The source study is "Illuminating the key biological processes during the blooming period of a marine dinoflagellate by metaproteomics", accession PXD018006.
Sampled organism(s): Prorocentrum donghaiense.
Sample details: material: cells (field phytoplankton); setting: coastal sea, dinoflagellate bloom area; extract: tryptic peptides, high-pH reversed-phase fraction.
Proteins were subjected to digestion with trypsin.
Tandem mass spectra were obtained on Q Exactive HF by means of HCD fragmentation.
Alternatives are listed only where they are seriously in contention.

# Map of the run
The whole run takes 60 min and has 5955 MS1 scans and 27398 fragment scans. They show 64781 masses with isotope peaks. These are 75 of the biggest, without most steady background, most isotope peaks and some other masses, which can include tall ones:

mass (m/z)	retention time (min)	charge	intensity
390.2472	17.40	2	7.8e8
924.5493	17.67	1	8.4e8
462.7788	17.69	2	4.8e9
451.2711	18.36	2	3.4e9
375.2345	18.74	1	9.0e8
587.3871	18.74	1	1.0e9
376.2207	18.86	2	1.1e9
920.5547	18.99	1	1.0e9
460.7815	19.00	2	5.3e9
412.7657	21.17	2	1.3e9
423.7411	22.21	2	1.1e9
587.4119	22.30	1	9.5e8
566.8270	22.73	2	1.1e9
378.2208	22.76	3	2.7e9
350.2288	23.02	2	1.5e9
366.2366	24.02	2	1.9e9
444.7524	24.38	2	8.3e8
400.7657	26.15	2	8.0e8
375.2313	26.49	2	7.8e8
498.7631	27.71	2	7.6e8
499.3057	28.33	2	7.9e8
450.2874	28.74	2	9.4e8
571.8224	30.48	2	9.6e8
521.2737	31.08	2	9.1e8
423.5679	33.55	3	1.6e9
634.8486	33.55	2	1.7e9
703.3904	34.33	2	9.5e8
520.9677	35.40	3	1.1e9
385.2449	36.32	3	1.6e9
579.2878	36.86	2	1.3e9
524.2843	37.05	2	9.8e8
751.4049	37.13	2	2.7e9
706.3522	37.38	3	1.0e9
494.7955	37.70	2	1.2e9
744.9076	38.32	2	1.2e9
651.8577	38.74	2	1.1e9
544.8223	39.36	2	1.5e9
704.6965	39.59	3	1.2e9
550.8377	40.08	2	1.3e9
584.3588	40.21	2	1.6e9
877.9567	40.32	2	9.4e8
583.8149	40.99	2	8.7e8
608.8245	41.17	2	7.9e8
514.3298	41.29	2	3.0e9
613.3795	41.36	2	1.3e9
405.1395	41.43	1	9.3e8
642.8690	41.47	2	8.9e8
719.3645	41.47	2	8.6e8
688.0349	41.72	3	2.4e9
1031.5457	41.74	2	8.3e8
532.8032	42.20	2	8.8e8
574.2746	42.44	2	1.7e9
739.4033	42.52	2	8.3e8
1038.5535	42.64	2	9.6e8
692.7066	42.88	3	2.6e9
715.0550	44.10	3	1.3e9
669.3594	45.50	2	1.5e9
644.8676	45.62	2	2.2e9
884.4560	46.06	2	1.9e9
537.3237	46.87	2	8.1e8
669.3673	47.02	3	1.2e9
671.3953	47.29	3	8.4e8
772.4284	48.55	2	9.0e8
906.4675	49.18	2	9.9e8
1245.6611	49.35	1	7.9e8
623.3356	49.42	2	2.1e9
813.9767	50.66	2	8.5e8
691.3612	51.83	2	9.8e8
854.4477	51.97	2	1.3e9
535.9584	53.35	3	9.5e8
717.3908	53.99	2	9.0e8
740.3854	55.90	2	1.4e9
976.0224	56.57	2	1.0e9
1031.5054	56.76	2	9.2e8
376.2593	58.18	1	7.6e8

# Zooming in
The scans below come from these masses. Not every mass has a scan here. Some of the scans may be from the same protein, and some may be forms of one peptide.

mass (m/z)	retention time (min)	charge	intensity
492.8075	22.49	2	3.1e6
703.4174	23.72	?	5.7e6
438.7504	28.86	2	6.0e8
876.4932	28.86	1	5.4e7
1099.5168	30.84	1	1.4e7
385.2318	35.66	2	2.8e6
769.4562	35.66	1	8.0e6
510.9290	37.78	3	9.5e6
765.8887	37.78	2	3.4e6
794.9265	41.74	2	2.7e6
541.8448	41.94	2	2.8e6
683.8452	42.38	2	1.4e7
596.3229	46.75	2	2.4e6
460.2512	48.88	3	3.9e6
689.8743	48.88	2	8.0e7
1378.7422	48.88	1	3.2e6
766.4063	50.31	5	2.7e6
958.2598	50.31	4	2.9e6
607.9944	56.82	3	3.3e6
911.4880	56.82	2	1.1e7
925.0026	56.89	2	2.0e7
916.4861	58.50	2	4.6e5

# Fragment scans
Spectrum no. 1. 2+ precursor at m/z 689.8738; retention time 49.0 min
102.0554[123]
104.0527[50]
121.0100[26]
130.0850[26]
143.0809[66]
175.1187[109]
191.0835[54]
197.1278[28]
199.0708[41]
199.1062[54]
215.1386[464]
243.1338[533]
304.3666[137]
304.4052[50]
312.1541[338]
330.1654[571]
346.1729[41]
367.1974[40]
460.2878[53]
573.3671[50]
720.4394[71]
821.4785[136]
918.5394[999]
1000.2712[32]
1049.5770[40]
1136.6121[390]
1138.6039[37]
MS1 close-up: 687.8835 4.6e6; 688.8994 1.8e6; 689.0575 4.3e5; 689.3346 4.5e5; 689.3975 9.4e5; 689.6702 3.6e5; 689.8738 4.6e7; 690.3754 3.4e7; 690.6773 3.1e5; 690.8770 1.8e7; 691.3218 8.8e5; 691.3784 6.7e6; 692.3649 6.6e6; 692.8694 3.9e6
Best match: LESMPTFLALTR
Chance of being right: 99%
Marked peaks: E immonium at 102.0554; M immonium at 104.0527; y1 at 175.1187; internal PT at 199.1062; a2 at 215.1386; b2 at 243.1338; b3-H2O at 312.1541; b3 at 330.1654; internal PTF at 346.1729; y4 at 460.2878; y5 at 573.3671; y6 at 720.4394; y8 at 918.5394; y9 at 1049.5770; y10 at 1136.6121

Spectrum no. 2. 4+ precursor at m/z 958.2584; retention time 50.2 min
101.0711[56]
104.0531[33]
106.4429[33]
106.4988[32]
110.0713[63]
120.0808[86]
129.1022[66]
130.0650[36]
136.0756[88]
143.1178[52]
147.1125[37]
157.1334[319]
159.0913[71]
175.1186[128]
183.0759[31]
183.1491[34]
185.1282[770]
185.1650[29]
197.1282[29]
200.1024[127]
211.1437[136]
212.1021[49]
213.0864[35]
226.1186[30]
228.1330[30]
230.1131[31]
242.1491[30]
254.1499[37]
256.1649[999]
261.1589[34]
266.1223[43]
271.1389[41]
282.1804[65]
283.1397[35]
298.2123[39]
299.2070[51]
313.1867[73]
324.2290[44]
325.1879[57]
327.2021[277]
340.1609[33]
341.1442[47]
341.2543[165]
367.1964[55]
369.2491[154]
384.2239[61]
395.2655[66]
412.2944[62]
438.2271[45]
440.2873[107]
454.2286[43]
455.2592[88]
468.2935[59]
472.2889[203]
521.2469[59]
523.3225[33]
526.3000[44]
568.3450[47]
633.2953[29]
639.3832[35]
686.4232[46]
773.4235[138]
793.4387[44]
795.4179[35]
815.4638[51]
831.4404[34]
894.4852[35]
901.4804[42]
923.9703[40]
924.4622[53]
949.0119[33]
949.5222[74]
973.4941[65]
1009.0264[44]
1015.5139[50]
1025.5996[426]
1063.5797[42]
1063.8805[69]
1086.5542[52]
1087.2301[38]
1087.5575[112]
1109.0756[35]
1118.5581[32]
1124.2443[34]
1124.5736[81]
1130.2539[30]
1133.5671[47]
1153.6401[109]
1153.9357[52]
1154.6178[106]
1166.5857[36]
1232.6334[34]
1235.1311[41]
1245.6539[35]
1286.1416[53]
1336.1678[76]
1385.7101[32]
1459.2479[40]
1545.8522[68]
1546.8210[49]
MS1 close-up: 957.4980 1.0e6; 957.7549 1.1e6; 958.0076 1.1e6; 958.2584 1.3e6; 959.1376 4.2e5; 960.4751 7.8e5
Best match: LAALAQAGTIFVTTHDSIAVGEDGPTHQPIETIPSLR isolated at M+3
Chance of being right: 99%
Marked peaks: Q immonium at 101.0711; H immonium at 110.0713; F immonium at 120.0808; a2 at 157.1334; y1 at 175.1186; internal PI-CO at 183.1491; b2 at 185.1282; internal AQ at 200.1024; internal PI at 211.1437; internal AGT-H2O at 212.1021; internal QP at 226.1186; y4-NH3++ at 228.1330; internal AGT at 230.1131; b3 at 256.1649; internal IF at 261.1589; internal AQA at 271.1389; internal LAQ at 313.1867; internal AALA at 327.2021; internal TTH at 340.1609; a4 at 341.2543; b4 at 369.2491; internal ALAQ at 384.2239; a5 at 412.2944; b5 at 440.2873; y4-NH3 at 455.2592; y4 at 472.2889; b6 at 568.3450; b7 at 639.3832; y6 at 686.4232; y14++ at 773.4235; y7 at 815.4638; y17++ at 923.9703; y18++ at 973.4941; y19++ at 1009.0264; y9 at 1025.5996; y31+++ at 1087.2301; y31+++ isotope at 1087.5575; y21++ at 1109.0756; y10 at 1153.6401; y22++ at 1166.5857; y23++ at 1235.1311; y25++ at 1336.1678; y26++ at 1385.7101; y27++ at 1459.2479; y14 at 1545.8522

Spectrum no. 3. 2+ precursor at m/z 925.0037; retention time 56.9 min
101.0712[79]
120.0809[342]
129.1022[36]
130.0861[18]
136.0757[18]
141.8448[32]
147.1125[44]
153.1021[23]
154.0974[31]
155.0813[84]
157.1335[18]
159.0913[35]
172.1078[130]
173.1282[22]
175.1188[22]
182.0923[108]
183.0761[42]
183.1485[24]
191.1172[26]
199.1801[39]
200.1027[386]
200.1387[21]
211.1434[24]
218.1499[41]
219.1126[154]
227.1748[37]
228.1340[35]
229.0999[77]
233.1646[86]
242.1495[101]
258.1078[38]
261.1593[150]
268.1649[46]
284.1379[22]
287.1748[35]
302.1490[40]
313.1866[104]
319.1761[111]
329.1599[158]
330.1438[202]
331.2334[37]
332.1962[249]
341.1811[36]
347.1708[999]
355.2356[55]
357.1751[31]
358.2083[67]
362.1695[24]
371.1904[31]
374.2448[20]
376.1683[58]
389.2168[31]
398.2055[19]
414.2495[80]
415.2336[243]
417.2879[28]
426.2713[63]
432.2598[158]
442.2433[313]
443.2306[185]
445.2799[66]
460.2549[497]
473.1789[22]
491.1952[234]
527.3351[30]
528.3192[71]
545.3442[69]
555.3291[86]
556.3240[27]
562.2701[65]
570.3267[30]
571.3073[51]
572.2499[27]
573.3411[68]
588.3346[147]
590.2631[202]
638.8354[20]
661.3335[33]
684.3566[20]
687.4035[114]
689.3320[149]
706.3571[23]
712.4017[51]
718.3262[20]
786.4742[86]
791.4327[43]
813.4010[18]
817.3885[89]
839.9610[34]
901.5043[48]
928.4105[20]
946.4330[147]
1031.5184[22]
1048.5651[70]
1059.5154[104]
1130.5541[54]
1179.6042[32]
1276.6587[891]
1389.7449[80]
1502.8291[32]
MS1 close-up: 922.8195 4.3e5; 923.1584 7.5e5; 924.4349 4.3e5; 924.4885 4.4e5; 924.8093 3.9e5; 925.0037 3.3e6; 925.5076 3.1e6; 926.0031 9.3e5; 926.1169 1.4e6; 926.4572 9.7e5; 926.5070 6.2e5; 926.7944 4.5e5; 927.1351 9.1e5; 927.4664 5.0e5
Best match: QAFLIPMFDVVQELAK
Chance of being right: 99%
Marked peaks: a1 at 101.0712; F immonium at 120.0809; y1-H2O at 129.1022; y1-NH3 at 130.0861; y1 at 147.1125; a2 at 172.1078; b2-H2O at 182.0923; b2-NH3 at 183.0761; internal IP-CO at 183.1485; internal AF-CO at 191.1172; internal LI-CO at 199.1801; b2 at 200.1027; y2-H2O at 200.1387; internal IP at 211.1434; y2 at 218.1499; internal AF at 219.1126; internal LI at 227.1748; internal VQ at 228.1340; internal PM at 229.0999; internal FL-CO at 233.1646; internal QE at 258.1078; internal FL at 261.1593; a3 at 319.1761; b3-H2O at 329.1599; b3-NH3 at 330.1438; y3 at 331.2334; internal AFL at 332.1962; b3 at 347.1708; internal VQE at 357.1751; internal FDV at 362.1695; internal QEL at 371.1904; internal FLI at 374.2448; internal PMF at 376.1683; a4 at 432.2598; b4-H2O at 442.2433; b4-NH3 at 443.2306; internal AFLI at 445.2799; b4 at 460.2549; internal PMFD at 491.1952; a5 at 545.3442; b5-H2O at 555.3291; y5-H2O at 570.3267; y5-NH3 at 571.3073; b5 at 573.3411; y5 at 588.3346; internal PMFDV at 590.2631; y11++ at 638.8354; y6 at 687.4035; internal PMFDVV at 689.3320; y7 at 786.4742; y8 at 901.5043; y9 at 1048.5651; y10 at 1179.6042; y11 at 1276.6587; y13 at 1502.8291

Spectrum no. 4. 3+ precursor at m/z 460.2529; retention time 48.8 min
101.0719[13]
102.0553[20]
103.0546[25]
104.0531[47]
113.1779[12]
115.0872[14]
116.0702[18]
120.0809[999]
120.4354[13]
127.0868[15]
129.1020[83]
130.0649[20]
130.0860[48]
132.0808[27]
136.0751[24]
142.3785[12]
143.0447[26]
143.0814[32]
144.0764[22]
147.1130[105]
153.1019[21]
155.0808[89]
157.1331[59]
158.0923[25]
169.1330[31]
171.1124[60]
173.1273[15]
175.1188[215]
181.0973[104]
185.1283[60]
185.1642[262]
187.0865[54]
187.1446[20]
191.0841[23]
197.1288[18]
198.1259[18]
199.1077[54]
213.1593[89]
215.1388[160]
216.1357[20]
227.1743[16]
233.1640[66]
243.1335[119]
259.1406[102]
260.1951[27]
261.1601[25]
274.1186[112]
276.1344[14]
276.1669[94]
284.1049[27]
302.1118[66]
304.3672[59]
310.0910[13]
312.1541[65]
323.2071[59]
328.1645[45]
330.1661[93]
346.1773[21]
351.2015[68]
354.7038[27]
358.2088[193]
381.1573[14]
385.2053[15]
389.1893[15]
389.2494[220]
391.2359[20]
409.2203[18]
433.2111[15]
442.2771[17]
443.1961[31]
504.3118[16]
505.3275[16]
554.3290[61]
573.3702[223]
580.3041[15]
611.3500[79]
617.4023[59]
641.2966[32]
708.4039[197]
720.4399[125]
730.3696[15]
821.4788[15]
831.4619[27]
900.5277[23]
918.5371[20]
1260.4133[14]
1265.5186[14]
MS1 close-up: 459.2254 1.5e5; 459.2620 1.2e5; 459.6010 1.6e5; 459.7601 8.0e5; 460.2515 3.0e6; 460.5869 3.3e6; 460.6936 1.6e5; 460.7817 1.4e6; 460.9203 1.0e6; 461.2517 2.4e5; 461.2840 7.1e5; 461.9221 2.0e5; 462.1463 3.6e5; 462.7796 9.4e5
Same neutral mass as scan 1, in a different charge state and at about the same time. The peaks in common include scan 1's b2, b3, y1, y5, y6 and y8.
Best match: LESMPTFLALTR
Chance of being right: 99%
Marked peaks: E immonium at 102.0553; M immonium at 104.0531; F immonium at 120.0809; internal LA-CO at 157.1331; y1-NH3 at 158.0923; internal PT-CO at 171.1124; y1 at 175.1188; internal PT-H2O at 181.0973; internal LA at 185.1283; internal PT at 199.1077; a2 at 215.1388; internal FL-CO at 233.1640; b2 at 243.1335; y2-NH3 at 259.1406; internal FL at 261.1601; y2 at 276.1669; b3-H2O at 312.1541; internal PTF-H2O at 328.1645; b3 at 330.1661; internal PTF at 346.1773; y3 at 389.2494; y4-H2O at 442.2771; b4-H2O at 443.1961; y5 at 573.3702; b6-H2O at 641.2966; y6 at 720.4399; y7 at 821.4788; y8-H2O at 900.5277; y8 at 918.5371

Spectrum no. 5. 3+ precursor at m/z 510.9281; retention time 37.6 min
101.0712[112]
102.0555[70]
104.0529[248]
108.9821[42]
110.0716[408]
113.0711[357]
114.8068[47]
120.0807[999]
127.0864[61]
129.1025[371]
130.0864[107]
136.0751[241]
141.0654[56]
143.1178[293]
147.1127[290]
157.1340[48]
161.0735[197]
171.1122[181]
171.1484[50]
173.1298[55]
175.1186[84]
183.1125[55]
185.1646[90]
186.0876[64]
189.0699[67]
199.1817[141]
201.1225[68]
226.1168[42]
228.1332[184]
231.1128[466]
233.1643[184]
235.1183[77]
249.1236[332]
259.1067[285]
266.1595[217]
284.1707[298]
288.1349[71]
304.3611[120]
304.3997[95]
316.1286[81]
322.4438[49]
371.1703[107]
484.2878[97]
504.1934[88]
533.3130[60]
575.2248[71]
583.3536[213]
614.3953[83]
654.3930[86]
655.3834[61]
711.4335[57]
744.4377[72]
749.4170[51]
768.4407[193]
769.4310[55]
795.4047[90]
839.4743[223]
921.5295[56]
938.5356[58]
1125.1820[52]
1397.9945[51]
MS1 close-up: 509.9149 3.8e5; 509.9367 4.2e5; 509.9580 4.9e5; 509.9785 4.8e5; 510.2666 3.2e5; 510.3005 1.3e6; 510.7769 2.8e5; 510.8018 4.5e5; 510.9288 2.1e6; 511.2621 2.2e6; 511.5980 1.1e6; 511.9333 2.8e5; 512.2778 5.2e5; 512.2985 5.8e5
Best match: EFGMGAVANAVSLHK
Chance of being right: 99%
Marked peaks: a1 at 102.0555; M immonium at 104.0529; H immonium at 110.0716; F immonium at 120.0807; y1-H2O at 129.1025; y1-NH3 at 130.0864; internal AV-CO at 143.1178; y1 at 147.1127; internal GM-CO at 161.0735; internal AV at 171.1122; internal SL-CO at 173.1298; internal SL-H2O at 183.1125; internal AN at 186.0876; internal GM at 189.0699; internal SL at 201.1225; internal GAV at 228.1332; a2 at 249.1236; b2-H2O at 259.1067; y2-H2O at 266.1595; y2 at 284.1707; b3-H2O at 316.1286; y4 at 484.2878; b5-H2O at 504.1934; b6-H2O at 575.2248; y5 at 583.3536; y6 at 654.3930; y7 at 768.4407; y8 at 839.4743; y9 at 938.5356

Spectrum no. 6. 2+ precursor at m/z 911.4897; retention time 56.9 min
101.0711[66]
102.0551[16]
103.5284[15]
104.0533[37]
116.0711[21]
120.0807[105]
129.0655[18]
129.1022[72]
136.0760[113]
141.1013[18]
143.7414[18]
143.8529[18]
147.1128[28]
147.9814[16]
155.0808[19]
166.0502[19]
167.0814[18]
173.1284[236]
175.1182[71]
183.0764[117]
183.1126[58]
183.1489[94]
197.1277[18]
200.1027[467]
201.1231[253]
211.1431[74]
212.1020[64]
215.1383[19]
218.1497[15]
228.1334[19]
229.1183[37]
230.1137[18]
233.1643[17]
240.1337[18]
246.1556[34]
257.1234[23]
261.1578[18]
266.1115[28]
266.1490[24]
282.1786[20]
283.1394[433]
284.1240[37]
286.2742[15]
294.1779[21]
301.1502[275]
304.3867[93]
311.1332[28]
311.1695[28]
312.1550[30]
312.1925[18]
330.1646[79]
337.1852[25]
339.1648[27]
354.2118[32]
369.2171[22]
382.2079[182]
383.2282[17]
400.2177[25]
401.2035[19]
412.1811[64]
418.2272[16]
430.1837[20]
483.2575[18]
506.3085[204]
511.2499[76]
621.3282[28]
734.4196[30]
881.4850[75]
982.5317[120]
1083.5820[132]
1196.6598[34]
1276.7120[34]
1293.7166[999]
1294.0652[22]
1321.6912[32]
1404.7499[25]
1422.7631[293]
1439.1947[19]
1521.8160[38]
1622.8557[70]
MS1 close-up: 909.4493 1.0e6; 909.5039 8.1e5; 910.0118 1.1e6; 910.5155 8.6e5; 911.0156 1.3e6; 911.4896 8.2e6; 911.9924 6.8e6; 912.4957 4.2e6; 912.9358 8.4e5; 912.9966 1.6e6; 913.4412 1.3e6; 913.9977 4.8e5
Best match: AQTVEPLTTFLDFIAR
Chance of being right: 99%
Marked peaks: Q immonium at 101.0711; E immonium at 102.0551; F immonium at 120.0807; internal TV-CO at 173.1284; y1 at 175.1182; b2-NH3 at 183.0764; internal TV-H2O at 183.1126; internal PL-CO at 183.1489; internal LT-H2O at 197.1277; b2 at 200.1027; internal TV at 201.1231; internal PL at 211.1431; internal QT-H2O at 212.1020; internal LT at 215.1383; internal VE at 229.1183; internal QT at 230.1137; internal FL-CO at 233.1643; y2 at 246.1556; internal FL at 261.1578; b3-H2O at 283.1394; b3-NH3 at 284.1240; internal PLT-H2O at 294.1779; b3 at 301.1502; internal TVE-H2O at 312.1550; internal PLT at 312.1925; internal TVE at 330.1646; b4-H2O at 382.2079; b4 at 400.2177; y8-NH3++ at 483.2575; y4 at 506.3085; b5-H2O at 511.2499; y5 at 621.3282; y6 at 734.4196; y7 at 881.4850; y8 at 982.5317; y9 at 1083.5820; y10 at 1196.6598; y11 at 1293.7166; y12-H2O at 1404.7499; y12 at 1422.7631; y13 at 1521.8160; y14 at 1622.8557

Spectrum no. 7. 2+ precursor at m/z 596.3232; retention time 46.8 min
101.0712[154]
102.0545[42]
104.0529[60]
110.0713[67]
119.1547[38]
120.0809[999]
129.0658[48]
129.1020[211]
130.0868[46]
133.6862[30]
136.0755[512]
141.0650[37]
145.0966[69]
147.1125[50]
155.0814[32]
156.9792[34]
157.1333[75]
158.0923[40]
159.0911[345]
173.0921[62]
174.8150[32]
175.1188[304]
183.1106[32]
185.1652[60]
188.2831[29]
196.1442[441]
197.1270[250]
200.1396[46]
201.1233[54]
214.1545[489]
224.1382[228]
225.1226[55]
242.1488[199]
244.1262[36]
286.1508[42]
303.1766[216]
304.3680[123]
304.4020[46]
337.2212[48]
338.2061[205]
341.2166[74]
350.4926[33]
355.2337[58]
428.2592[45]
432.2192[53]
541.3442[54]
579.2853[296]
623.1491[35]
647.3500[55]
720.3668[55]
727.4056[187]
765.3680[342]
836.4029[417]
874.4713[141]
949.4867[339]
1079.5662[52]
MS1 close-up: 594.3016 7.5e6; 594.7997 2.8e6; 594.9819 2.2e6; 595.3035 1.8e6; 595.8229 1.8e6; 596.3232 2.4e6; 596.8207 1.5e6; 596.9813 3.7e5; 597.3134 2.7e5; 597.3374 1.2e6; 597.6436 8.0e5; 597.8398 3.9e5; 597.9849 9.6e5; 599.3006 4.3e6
Best match: QLLAWFEQR isolated at M+1
Chance of being right: 99%
Marked peaks: a1 at 101.0712; E immonium at 102.0545; F immonium at 120.0809; y1-NH3 at 158.0923; W immonium at 159.0911; y1 at 175.1188; a2 at 214.1545; b2-H2O at 224.1382; b2-NH3 at 225.1226; b2 at 242.1488; y2-NH3 at 286.1508; y2 at 303.1766; b3-H2O at 337.2212; b3-NH3 at 338.2061; b3 at 355.2337; y3 at 432.2192; y4 at 579.2853; y5 at 765.3680; y6 at 836.4029; y7 at 949.4867

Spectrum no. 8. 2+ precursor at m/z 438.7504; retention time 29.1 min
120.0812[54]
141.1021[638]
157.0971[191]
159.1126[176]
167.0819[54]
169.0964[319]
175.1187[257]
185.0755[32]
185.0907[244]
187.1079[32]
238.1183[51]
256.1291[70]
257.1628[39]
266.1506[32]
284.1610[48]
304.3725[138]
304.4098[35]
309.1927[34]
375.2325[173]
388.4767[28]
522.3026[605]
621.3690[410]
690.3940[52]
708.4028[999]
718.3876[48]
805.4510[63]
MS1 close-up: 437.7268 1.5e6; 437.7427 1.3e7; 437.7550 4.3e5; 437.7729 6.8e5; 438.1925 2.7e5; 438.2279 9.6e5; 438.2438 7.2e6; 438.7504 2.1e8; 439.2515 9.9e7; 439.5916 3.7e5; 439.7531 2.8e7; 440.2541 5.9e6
Best match: APSVFTVR
Chance of being right: 99%
Marked peaks: F immonium at 120.0812; a2 at 141.1021; internal PS-CO at 157.0971; internal SV-CO at 159.1126; internal PS-H2O at 167.0819; b2 at 169.0964; y1 at 175.1187; internal PS at 185.0907; internal SV at 187.1079; b3-H2O at 238.1183; b3 at 256.1291; y2-NH3 at 257.1628; internal PSV-H2O at 266.1506; internal PSV at 284.1610; y3 at 375.2325; y4 at 522.3026; y5 at 621.3690; y6-H2O at 690.3940; y6 at 708.4028; y7 at 805.4510

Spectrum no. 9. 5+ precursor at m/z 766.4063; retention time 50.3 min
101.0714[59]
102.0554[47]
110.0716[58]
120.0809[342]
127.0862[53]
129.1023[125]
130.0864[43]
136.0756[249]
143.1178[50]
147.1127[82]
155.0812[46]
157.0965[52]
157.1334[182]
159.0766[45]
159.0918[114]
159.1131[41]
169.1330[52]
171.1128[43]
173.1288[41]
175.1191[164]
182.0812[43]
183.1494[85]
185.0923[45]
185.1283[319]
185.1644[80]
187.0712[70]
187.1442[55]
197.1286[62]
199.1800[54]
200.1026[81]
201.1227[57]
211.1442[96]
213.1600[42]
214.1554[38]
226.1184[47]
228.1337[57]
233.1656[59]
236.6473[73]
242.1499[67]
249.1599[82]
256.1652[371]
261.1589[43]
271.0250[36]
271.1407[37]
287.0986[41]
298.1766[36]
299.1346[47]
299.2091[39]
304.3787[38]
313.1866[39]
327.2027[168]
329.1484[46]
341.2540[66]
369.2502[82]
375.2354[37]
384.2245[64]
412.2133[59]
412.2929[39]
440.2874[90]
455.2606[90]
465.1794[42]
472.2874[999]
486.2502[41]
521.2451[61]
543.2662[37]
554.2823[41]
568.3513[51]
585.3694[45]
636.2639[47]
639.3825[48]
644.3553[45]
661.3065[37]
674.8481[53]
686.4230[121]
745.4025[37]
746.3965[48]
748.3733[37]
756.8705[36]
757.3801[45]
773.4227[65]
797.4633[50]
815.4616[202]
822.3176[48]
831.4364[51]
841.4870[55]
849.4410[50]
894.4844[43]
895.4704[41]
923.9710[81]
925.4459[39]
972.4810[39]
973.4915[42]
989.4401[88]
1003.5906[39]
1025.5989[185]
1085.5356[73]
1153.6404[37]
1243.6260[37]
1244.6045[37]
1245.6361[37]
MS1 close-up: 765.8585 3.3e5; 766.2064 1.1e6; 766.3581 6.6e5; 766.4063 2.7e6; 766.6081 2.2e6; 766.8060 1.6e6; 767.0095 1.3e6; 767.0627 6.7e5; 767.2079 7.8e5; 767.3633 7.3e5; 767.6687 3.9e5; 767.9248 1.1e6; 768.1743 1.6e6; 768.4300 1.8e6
Best match: LAALAQAGTIFVTTHDSIAVGEDGPTHQPIETIPSLR isolated at M+1
Chance of being right: 99%
Marked peaks: Q immonium at 101.0714; E immonium at 102.0554; H immonium at 110.0716; F immonium at 120.0809; internal GP-CO at 127.0862; internal VG-CO at 129.1023; internal AV-CO at 143.1178; internal GP at 155.0812; internal VG at 157.0965; a2 at 157.1334; internal GT at 159.0766; internal AV at 171.1128; internal VT-CO at 173.1288; y1 at 175.1191; internal PI-CO at 183.1494; internal PS at 185.0923; b2 at 185.1283; internal GE at 187.0712; internal AQ at 200.1026; internal VT at 201.1227; internal PI at 211.1442; internal QP at 226.1184; y4-NH3++ at 228.1337; internal IF-CO at 233.1656; y4++ at 236.6473; b3 at 256.1652; internal IF at 261.1589; internal AQA at 271.1407; internal IPS at 298.1766; internal LAQ at 313.1866; internal AALA at 327.2027; a4 at 341.2540; b4 at 369.2502; y3 at 375.2354; internal ALAQ at 384.2245; a5 at 412.2929; b5 at 440.2874; y4-NH3 at 455.2606; y4 at 472.2874; b6 at 568.3513; y5 at 585.3694; b7 at 639.3825; y6 at 686.4230; y14++ at 773.4227; y7 at 815.4616; b17++ at 849.4410; y17++ at 923.9710; y9 at 1025.5989

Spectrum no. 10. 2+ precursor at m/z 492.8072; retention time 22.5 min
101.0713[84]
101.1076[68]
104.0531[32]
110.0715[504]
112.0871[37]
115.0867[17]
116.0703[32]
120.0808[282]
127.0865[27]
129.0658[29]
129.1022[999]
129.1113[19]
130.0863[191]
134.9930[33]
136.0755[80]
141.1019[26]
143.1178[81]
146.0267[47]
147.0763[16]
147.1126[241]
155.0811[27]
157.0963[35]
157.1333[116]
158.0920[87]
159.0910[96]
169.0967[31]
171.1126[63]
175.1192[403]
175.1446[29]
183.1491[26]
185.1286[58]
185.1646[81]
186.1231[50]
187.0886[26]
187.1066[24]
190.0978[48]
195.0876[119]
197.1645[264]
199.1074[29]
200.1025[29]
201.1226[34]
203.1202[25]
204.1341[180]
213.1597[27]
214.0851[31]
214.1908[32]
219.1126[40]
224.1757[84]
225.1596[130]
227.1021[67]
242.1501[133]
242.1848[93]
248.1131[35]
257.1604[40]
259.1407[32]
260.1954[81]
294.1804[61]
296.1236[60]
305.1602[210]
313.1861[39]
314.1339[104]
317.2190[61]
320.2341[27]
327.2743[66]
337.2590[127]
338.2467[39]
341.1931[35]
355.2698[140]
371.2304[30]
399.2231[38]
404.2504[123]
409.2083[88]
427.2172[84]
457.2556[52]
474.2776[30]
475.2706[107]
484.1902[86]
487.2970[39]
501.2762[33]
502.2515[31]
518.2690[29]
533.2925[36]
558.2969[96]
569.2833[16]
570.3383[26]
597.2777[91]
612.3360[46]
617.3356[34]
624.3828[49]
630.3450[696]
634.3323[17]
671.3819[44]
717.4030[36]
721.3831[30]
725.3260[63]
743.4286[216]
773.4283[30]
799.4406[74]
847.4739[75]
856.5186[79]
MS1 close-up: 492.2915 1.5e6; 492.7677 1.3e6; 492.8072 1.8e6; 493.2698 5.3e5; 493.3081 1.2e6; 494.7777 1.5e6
Best match: KLIPESIGK
Chance of being right: 99%
Marked peaks: a1 at 101.1076; y1-H2O at 129.1022; y1-NH3 at 130.0863; y1 at 147.1126; y2-H2O at 186.1231; y2-NH3 at 187.1066; y2 at 204.1341; a2 at 214.1908; b2-H2O at 224.1757; b2-NH3 at 225.1596; b2 at 242.1848; internal PES-H2O at 296.1236; internal PES at 314.1339; y3 at 317.2190; a3 at 327.2743; b3-H2O at 337.2590; b3-NH3 at 338.2467; b3 at 355.2698; y4 at 404.2504; internal IPES at 427.2172; y5 at 533.2925; y6-H2O at 612.3360; y6 at 630.3450; y7 at 743.4286; y8 at 856.5186

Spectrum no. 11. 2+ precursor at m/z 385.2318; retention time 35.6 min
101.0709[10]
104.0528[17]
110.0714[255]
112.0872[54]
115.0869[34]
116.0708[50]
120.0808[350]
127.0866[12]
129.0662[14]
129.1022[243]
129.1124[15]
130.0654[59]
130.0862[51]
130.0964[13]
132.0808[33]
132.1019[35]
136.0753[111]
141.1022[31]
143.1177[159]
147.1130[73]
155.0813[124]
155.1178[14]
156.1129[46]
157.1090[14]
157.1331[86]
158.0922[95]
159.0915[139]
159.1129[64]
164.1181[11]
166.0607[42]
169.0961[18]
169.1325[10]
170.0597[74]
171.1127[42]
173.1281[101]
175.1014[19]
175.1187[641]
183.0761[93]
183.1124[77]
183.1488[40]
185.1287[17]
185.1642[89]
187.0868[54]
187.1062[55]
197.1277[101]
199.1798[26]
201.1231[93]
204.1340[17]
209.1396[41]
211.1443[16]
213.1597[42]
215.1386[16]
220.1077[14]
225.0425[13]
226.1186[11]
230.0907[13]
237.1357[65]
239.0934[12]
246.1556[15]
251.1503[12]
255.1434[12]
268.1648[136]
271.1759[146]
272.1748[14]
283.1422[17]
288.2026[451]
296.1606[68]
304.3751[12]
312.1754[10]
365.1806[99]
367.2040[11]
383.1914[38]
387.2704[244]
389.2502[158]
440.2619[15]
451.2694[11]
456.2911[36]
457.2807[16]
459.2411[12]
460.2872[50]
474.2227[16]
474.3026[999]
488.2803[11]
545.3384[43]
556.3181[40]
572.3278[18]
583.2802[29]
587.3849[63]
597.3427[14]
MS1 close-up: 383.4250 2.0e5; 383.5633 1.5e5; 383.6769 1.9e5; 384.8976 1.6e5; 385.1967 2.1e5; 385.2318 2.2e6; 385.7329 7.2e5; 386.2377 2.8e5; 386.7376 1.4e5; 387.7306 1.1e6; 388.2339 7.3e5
Best match: [Gln->pyro-Glu]-QALSVLR
Chance of being right: 95%
Marked peaks: Q immonium at 101.0709; R-NH3 immonium at 112.0872; R immonium at 129.1124; a2 at 155.0813; y1-H2O at 157.1090; internal AL-CO at 157.1331; y1-NH3 at 158.0922; internal SV-CO at 159.1129; internal SV-H2O at 169.0961; internal LS-CO at 173.1281; y1 at 175.1187; b2 at 183.0761; internal LS-H2O at 183.1124; internal AL at 185.1287; internal VL-CO at 185.1642; internal SV at 187.1062; internal LS at 201.1231; internal VL at 213.1597; a3 at 268.1648; y2-NH3 at 271.1759; y2 at 288.2026; b3 at 296.1606; b4-H2O at 365.1806; b4 at 383.1914; y3 at 387.2704; y4-H2O at 456.2911; y4-NH3 at 457.2807; y4 at 474.3026; y5 at 587.3849

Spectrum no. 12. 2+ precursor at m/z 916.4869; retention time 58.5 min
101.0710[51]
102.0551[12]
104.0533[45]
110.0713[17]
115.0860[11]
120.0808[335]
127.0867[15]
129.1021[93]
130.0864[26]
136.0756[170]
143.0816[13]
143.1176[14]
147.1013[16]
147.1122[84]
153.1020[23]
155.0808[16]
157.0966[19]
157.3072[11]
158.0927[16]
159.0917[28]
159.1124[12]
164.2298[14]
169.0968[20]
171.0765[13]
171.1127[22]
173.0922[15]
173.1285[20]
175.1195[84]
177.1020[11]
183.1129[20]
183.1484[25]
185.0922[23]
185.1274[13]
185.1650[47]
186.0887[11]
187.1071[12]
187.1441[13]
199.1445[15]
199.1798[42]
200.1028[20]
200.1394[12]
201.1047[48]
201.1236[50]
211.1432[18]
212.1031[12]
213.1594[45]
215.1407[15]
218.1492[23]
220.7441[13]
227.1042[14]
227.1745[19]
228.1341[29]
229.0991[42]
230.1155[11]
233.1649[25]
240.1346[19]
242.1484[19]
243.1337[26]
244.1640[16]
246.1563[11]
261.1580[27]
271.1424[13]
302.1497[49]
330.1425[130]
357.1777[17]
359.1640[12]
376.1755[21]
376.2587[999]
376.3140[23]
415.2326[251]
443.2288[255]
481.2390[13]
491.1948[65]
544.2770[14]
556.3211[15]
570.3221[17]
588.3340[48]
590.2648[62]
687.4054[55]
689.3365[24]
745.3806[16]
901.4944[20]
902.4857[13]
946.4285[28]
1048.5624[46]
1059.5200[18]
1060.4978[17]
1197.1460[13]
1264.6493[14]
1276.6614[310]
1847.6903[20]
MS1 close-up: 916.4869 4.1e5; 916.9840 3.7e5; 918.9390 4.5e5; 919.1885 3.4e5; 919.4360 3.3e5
Against scan 3, this peptide measures about 17.03 Da lighter. Recurring here: scan 3's y1, y2, y5, y6, y8, y9 and y11. Moved by the same mass: that scan's b3 to 330.1425, b4 to 443.2288, b5 to 556.3211.
Best match: [Gln->pyro-Glu]-QAFLIPMFDVVQELAK
Chance of being right: 99%
Marked peaks: Q immonium at 101.0710; E immonium at 102.0551; M immonium at 104.0533; F immonium at 120.0808; y1-H2O at 129.1021; y1-NH3 at 130.0864; y1 at 147.1122; a2 at 155.0808; y2-H2O at 200.1394; y2-NH3 at 201.1236; y2 at 218.1492; a3 at 302.1497; b3 at 330.1425; internal VQE at 357.1777; a4 at 415.2326; b4 at 443.2288; internal PMFD at 491.1948; b5 at 556.3211; y5-H2O at 570.3221; y5 at 588.3340; internal PMFDV at 590.2648; y6 at 687.4054; y8 at 901.4944; y9 at 1048.5624; y11 at 1276.6614

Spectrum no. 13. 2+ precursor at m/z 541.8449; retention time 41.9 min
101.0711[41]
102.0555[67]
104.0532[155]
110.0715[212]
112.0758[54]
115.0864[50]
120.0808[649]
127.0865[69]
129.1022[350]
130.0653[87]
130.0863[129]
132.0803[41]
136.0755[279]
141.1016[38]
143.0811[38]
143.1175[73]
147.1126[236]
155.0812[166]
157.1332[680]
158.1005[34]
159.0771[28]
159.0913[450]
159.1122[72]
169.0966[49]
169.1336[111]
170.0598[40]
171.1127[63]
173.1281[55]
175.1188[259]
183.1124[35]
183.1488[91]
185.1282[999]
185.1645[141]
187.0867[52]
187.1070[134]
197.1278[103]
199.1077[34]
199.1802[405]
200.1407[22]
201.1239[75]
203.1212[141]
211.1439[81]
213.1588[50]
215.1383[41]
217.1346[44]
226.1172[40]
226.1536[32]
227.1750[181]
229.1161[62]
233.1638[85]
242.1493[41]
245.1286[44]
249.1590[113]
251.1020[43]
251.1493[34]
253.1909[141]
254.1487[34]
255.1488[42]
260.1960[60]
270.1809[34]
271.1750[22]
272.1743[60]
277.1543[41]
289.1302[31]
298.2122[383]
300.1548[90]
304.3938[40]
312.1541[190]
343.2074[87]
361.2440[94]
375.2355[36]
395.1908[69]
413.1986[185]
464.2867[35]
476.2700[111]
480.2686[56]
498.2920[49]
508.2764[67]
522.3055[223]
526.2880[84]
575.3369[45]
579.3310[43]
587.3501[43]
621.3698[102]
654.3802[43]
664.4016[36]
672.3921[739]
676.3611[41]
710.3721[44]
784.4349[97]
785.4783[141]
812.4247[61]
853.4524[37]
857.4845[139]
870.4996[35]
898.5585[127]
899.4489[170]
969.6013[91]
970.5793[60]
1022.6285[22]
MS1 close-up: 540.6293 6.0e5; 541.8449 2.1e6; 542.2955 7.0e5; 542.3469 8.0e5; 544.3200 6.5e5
Best match: IALLPVDTLK
Chance of being right: 99%
Marked peaks: y1-H2O at 129.1022; y1-NH3 at 130.0863; y1 at 147.1126; a2 at 157.1332; b2 at 185.1282; y2 at 260.1960; b3 at 298.2122; internal PVD at 312.1541; y3 at 361.2440; y4 at 476.2700; internal PVDTL at 526.2880; y5 at 575.3369; y6-H2O at 654.3802; y6 at 672.3921; y7 at 785.4783; y8 at 898.5585; y9 at 969.6013

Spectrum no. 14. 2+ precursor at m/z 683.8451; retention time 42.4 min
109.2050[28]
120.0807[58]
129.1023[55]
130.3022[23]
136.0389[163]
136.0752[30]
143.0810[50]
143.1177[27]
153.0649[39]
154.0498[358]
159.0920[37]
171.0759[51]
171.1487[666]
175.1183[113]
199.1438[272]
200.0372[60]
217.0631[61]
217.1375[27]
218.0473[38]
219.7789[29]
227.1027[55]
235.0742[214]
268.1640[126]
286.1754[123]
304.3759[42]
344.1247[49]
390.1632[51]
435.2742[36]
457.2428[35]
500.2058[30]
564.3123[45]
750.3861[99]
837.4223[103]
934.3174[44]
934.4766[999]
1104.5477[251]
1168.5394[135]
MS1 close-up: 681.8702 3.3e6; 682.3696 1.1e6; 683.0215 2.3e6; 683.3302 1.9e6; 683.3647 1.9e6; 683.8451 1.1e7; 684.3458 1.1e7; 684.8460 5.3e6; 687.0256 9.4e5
Best match: VVSM[Oxidation]PSWELFR
Chance of being right: 99%
Marked peaks: F immonium at 120.0807; W immonium at 159.0920; a2 at 171.1487; y1 at 175.1183; b2 at 199.1438; internal SM[Oxidation]-H2O at 217.0631; internal SM[Oxidation] at 235.0742; b3-H2O at 268.1640; b3 at 286.1754; y3 at 435.2742; y4 at 564.3123; y5 at 750.3861; y6 at 837.4223; y7 at 934.4766; y9-CH4SO at 1104.5477; y9 at 1168.5394

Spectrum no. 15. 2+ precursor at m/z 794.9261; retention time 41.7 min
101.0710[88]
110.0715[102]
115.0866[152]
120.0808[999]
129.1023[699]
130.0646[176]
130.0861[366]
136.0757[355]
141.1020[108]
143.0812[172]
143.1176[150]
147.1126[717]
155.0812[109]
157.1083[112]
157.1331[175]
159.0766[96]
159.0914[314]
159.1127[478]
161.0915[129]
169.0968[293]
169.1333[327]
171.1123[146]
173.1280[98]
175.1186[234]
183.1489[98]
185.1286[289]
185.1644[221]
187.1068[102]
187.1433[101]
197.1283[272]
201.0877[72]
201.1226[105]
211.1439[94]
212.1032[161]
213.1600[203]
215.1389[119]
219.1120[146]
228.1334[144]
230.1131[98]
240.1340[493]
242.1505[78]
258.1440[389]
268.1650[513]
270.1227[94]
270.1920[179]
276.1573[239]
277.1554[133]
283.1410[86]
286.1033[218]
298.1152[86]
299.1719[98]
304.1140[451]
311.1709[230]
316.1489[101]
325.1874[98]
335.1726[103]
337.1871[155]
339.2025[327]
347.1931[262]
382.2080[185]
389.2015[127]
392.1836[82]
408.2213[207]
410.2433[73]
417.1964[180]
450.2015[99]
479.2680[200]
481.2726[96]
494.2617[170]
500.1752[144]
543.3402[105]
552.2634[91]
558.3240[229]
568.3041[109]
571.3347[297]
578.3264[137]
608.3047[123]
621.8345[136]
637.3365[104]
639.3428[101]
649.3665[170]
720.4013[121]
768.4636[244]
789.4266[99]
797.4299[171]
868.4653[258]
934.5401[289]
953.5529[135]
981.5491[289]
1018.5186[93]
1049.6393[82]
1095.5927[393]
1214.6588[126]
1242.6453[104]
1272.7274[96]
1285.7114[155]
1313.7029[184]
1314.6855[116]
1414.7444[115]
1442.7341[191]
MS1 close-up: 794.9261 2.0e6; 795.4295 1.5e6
Best match: RLPGFPEALNFAEK
Chance of being right: 99%
Marked peaks: F immonium at 120.0808; y1-H2O at 129.1023; y1-NH3 at 130.0861; y1 at 147.1126; y2-H2O at 258.1440; internal LPG at 268.1650; b2 at 270.1920; y2 at 276.1573; internal ALN at 299.1719; y3 at 347.1931; y4 at 494.2617; a5 at 543.3402; b5 at 571.3347; y5 at 608.3047; b11++ at 621.8345; b7 at 797.4299; b8 at 868.4653; a9 at 953.5529; b9 at 981.5491; y9 at 1018.5186; b10 at 1095.5927; a12 at 1285.7114; b12 at 1313.7029; y13-H2O at 1414.7444; b13 at 1442.7341

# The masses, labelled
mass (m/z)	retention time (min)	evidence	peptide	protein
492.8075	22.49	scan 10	KLIPESIGK	Small ribosomal subunit protein eS1 (A0ABN9R736)
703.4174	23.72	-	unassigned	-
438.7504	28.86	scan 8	APSVFTVR	Small ribosomal subunit protein eS1 (A0ABN9R736)
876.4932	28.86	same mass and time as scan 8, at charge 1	APSVFTVR	Small ribosomal subunit protein eS1 (A0ABN9R736)
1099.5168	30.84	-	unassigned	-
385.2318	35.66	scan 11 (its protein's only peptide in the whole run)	[Gln->pyro-Glu]-QALSVLR	Pentatricopeptide repeat-containing protein, chloroplastic (A0ABN9RJQ3) (rests on one peptide)
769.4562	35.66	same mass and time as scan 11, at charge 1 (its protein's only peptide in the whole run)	[Gln->pyro-Glu]-QALSVLR	Pentatricopeptide repeat-containing protein, chloroplastic (A0ABN9RJQ3) (rests on one peptide)
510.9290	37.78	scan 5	EFGMGAVANAVSLHK	a variant or close relative of transketolase (A0ABN9RKV8)
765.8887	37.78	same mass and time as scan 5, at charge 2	EFGMGAVANAVSLHK	a variant or close relative of transketolase (A0ABN9RKV8)
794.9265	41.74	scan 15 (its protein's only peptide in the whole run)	RLPGFPEALNFAEK	Uncharacterized protein (A0ABN9WI64) (rests on one peptide)
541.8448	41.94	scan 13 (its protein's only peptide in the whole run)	IALLPVDTLK	ADP,ATP carrier protein (A0ABN9X7V5) (rests on one peptide)
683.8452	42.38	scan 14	VVSM[Oxidation]PSWELFR	transketolase (A0ABN9RKV8)
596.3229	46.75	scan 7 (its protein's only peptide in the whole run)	QLLAWFEQR isolated at M+1	RNA cytidine acetyltransferase (A0ABN9PP44) (rests on one peptide)
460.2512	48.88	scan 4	LESMPTFLALTR	transketolase (A0ABN9RKV8)
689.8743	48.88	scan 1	LESMPTFLALTR	transketolase (A0ABN9RKV8)
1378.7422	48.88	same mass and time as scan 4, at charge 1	LESMPTFLALTR	transketolase (A0ABN9RKV8)
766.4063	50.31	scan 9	LAALAQAGTIFVTTHDSIAVGEDGPTHQPIETIPSLR isolated at M+1	transketolase (A0ABN9RKV8)
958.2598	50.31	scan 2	LAALAQAGTIFVTTHDSIAVGEDGPTHQPIETIPSLR isolated at M+3	transketolase (A0ABN9RKV8)
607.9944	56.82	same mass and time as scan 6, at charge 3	AQTVEPLTTFLDFIAR	V-type proton ATPase subunit (A0ABN9WHC2)
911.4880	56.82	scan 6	AQTVEPLTTFLDFIAR	V-type proton ATPase subunit (A0ABN9WHC2)
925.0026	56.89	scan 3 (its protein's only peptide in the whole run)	QAFLIPMFDVVQELAK	Cytokinin riboside 5'-monophosphate phosphoribohydrolase (A0ABN9X0Q8) (rests on one peptide)
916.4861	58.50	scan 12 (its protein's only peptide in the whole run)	[Gln->pyro-Glu]-QAFLIPMFDVVQELAK	Cytokinin riboside 5'-monophosphate phosphoribohydrolase (A0ABN9X0Q8) (rests on one peptide)

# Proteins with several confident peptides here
- Scans 1, 2, 4, 5, 9 and 14: 4 peptides of transketolase (PCOR1329_LOCUS21698, A0ABN9RKV8, Prorocentrum cordatum) or of its close relatives.
- Scans 8 and 10: 2 peptides of Small ribosomal subunit protein eS1 (PCOR1329_LOCUS17886, A0ABN9R736, Prorocentrum cordatum). These scans cover residues 215-222 and 368-376 of its 447 residues.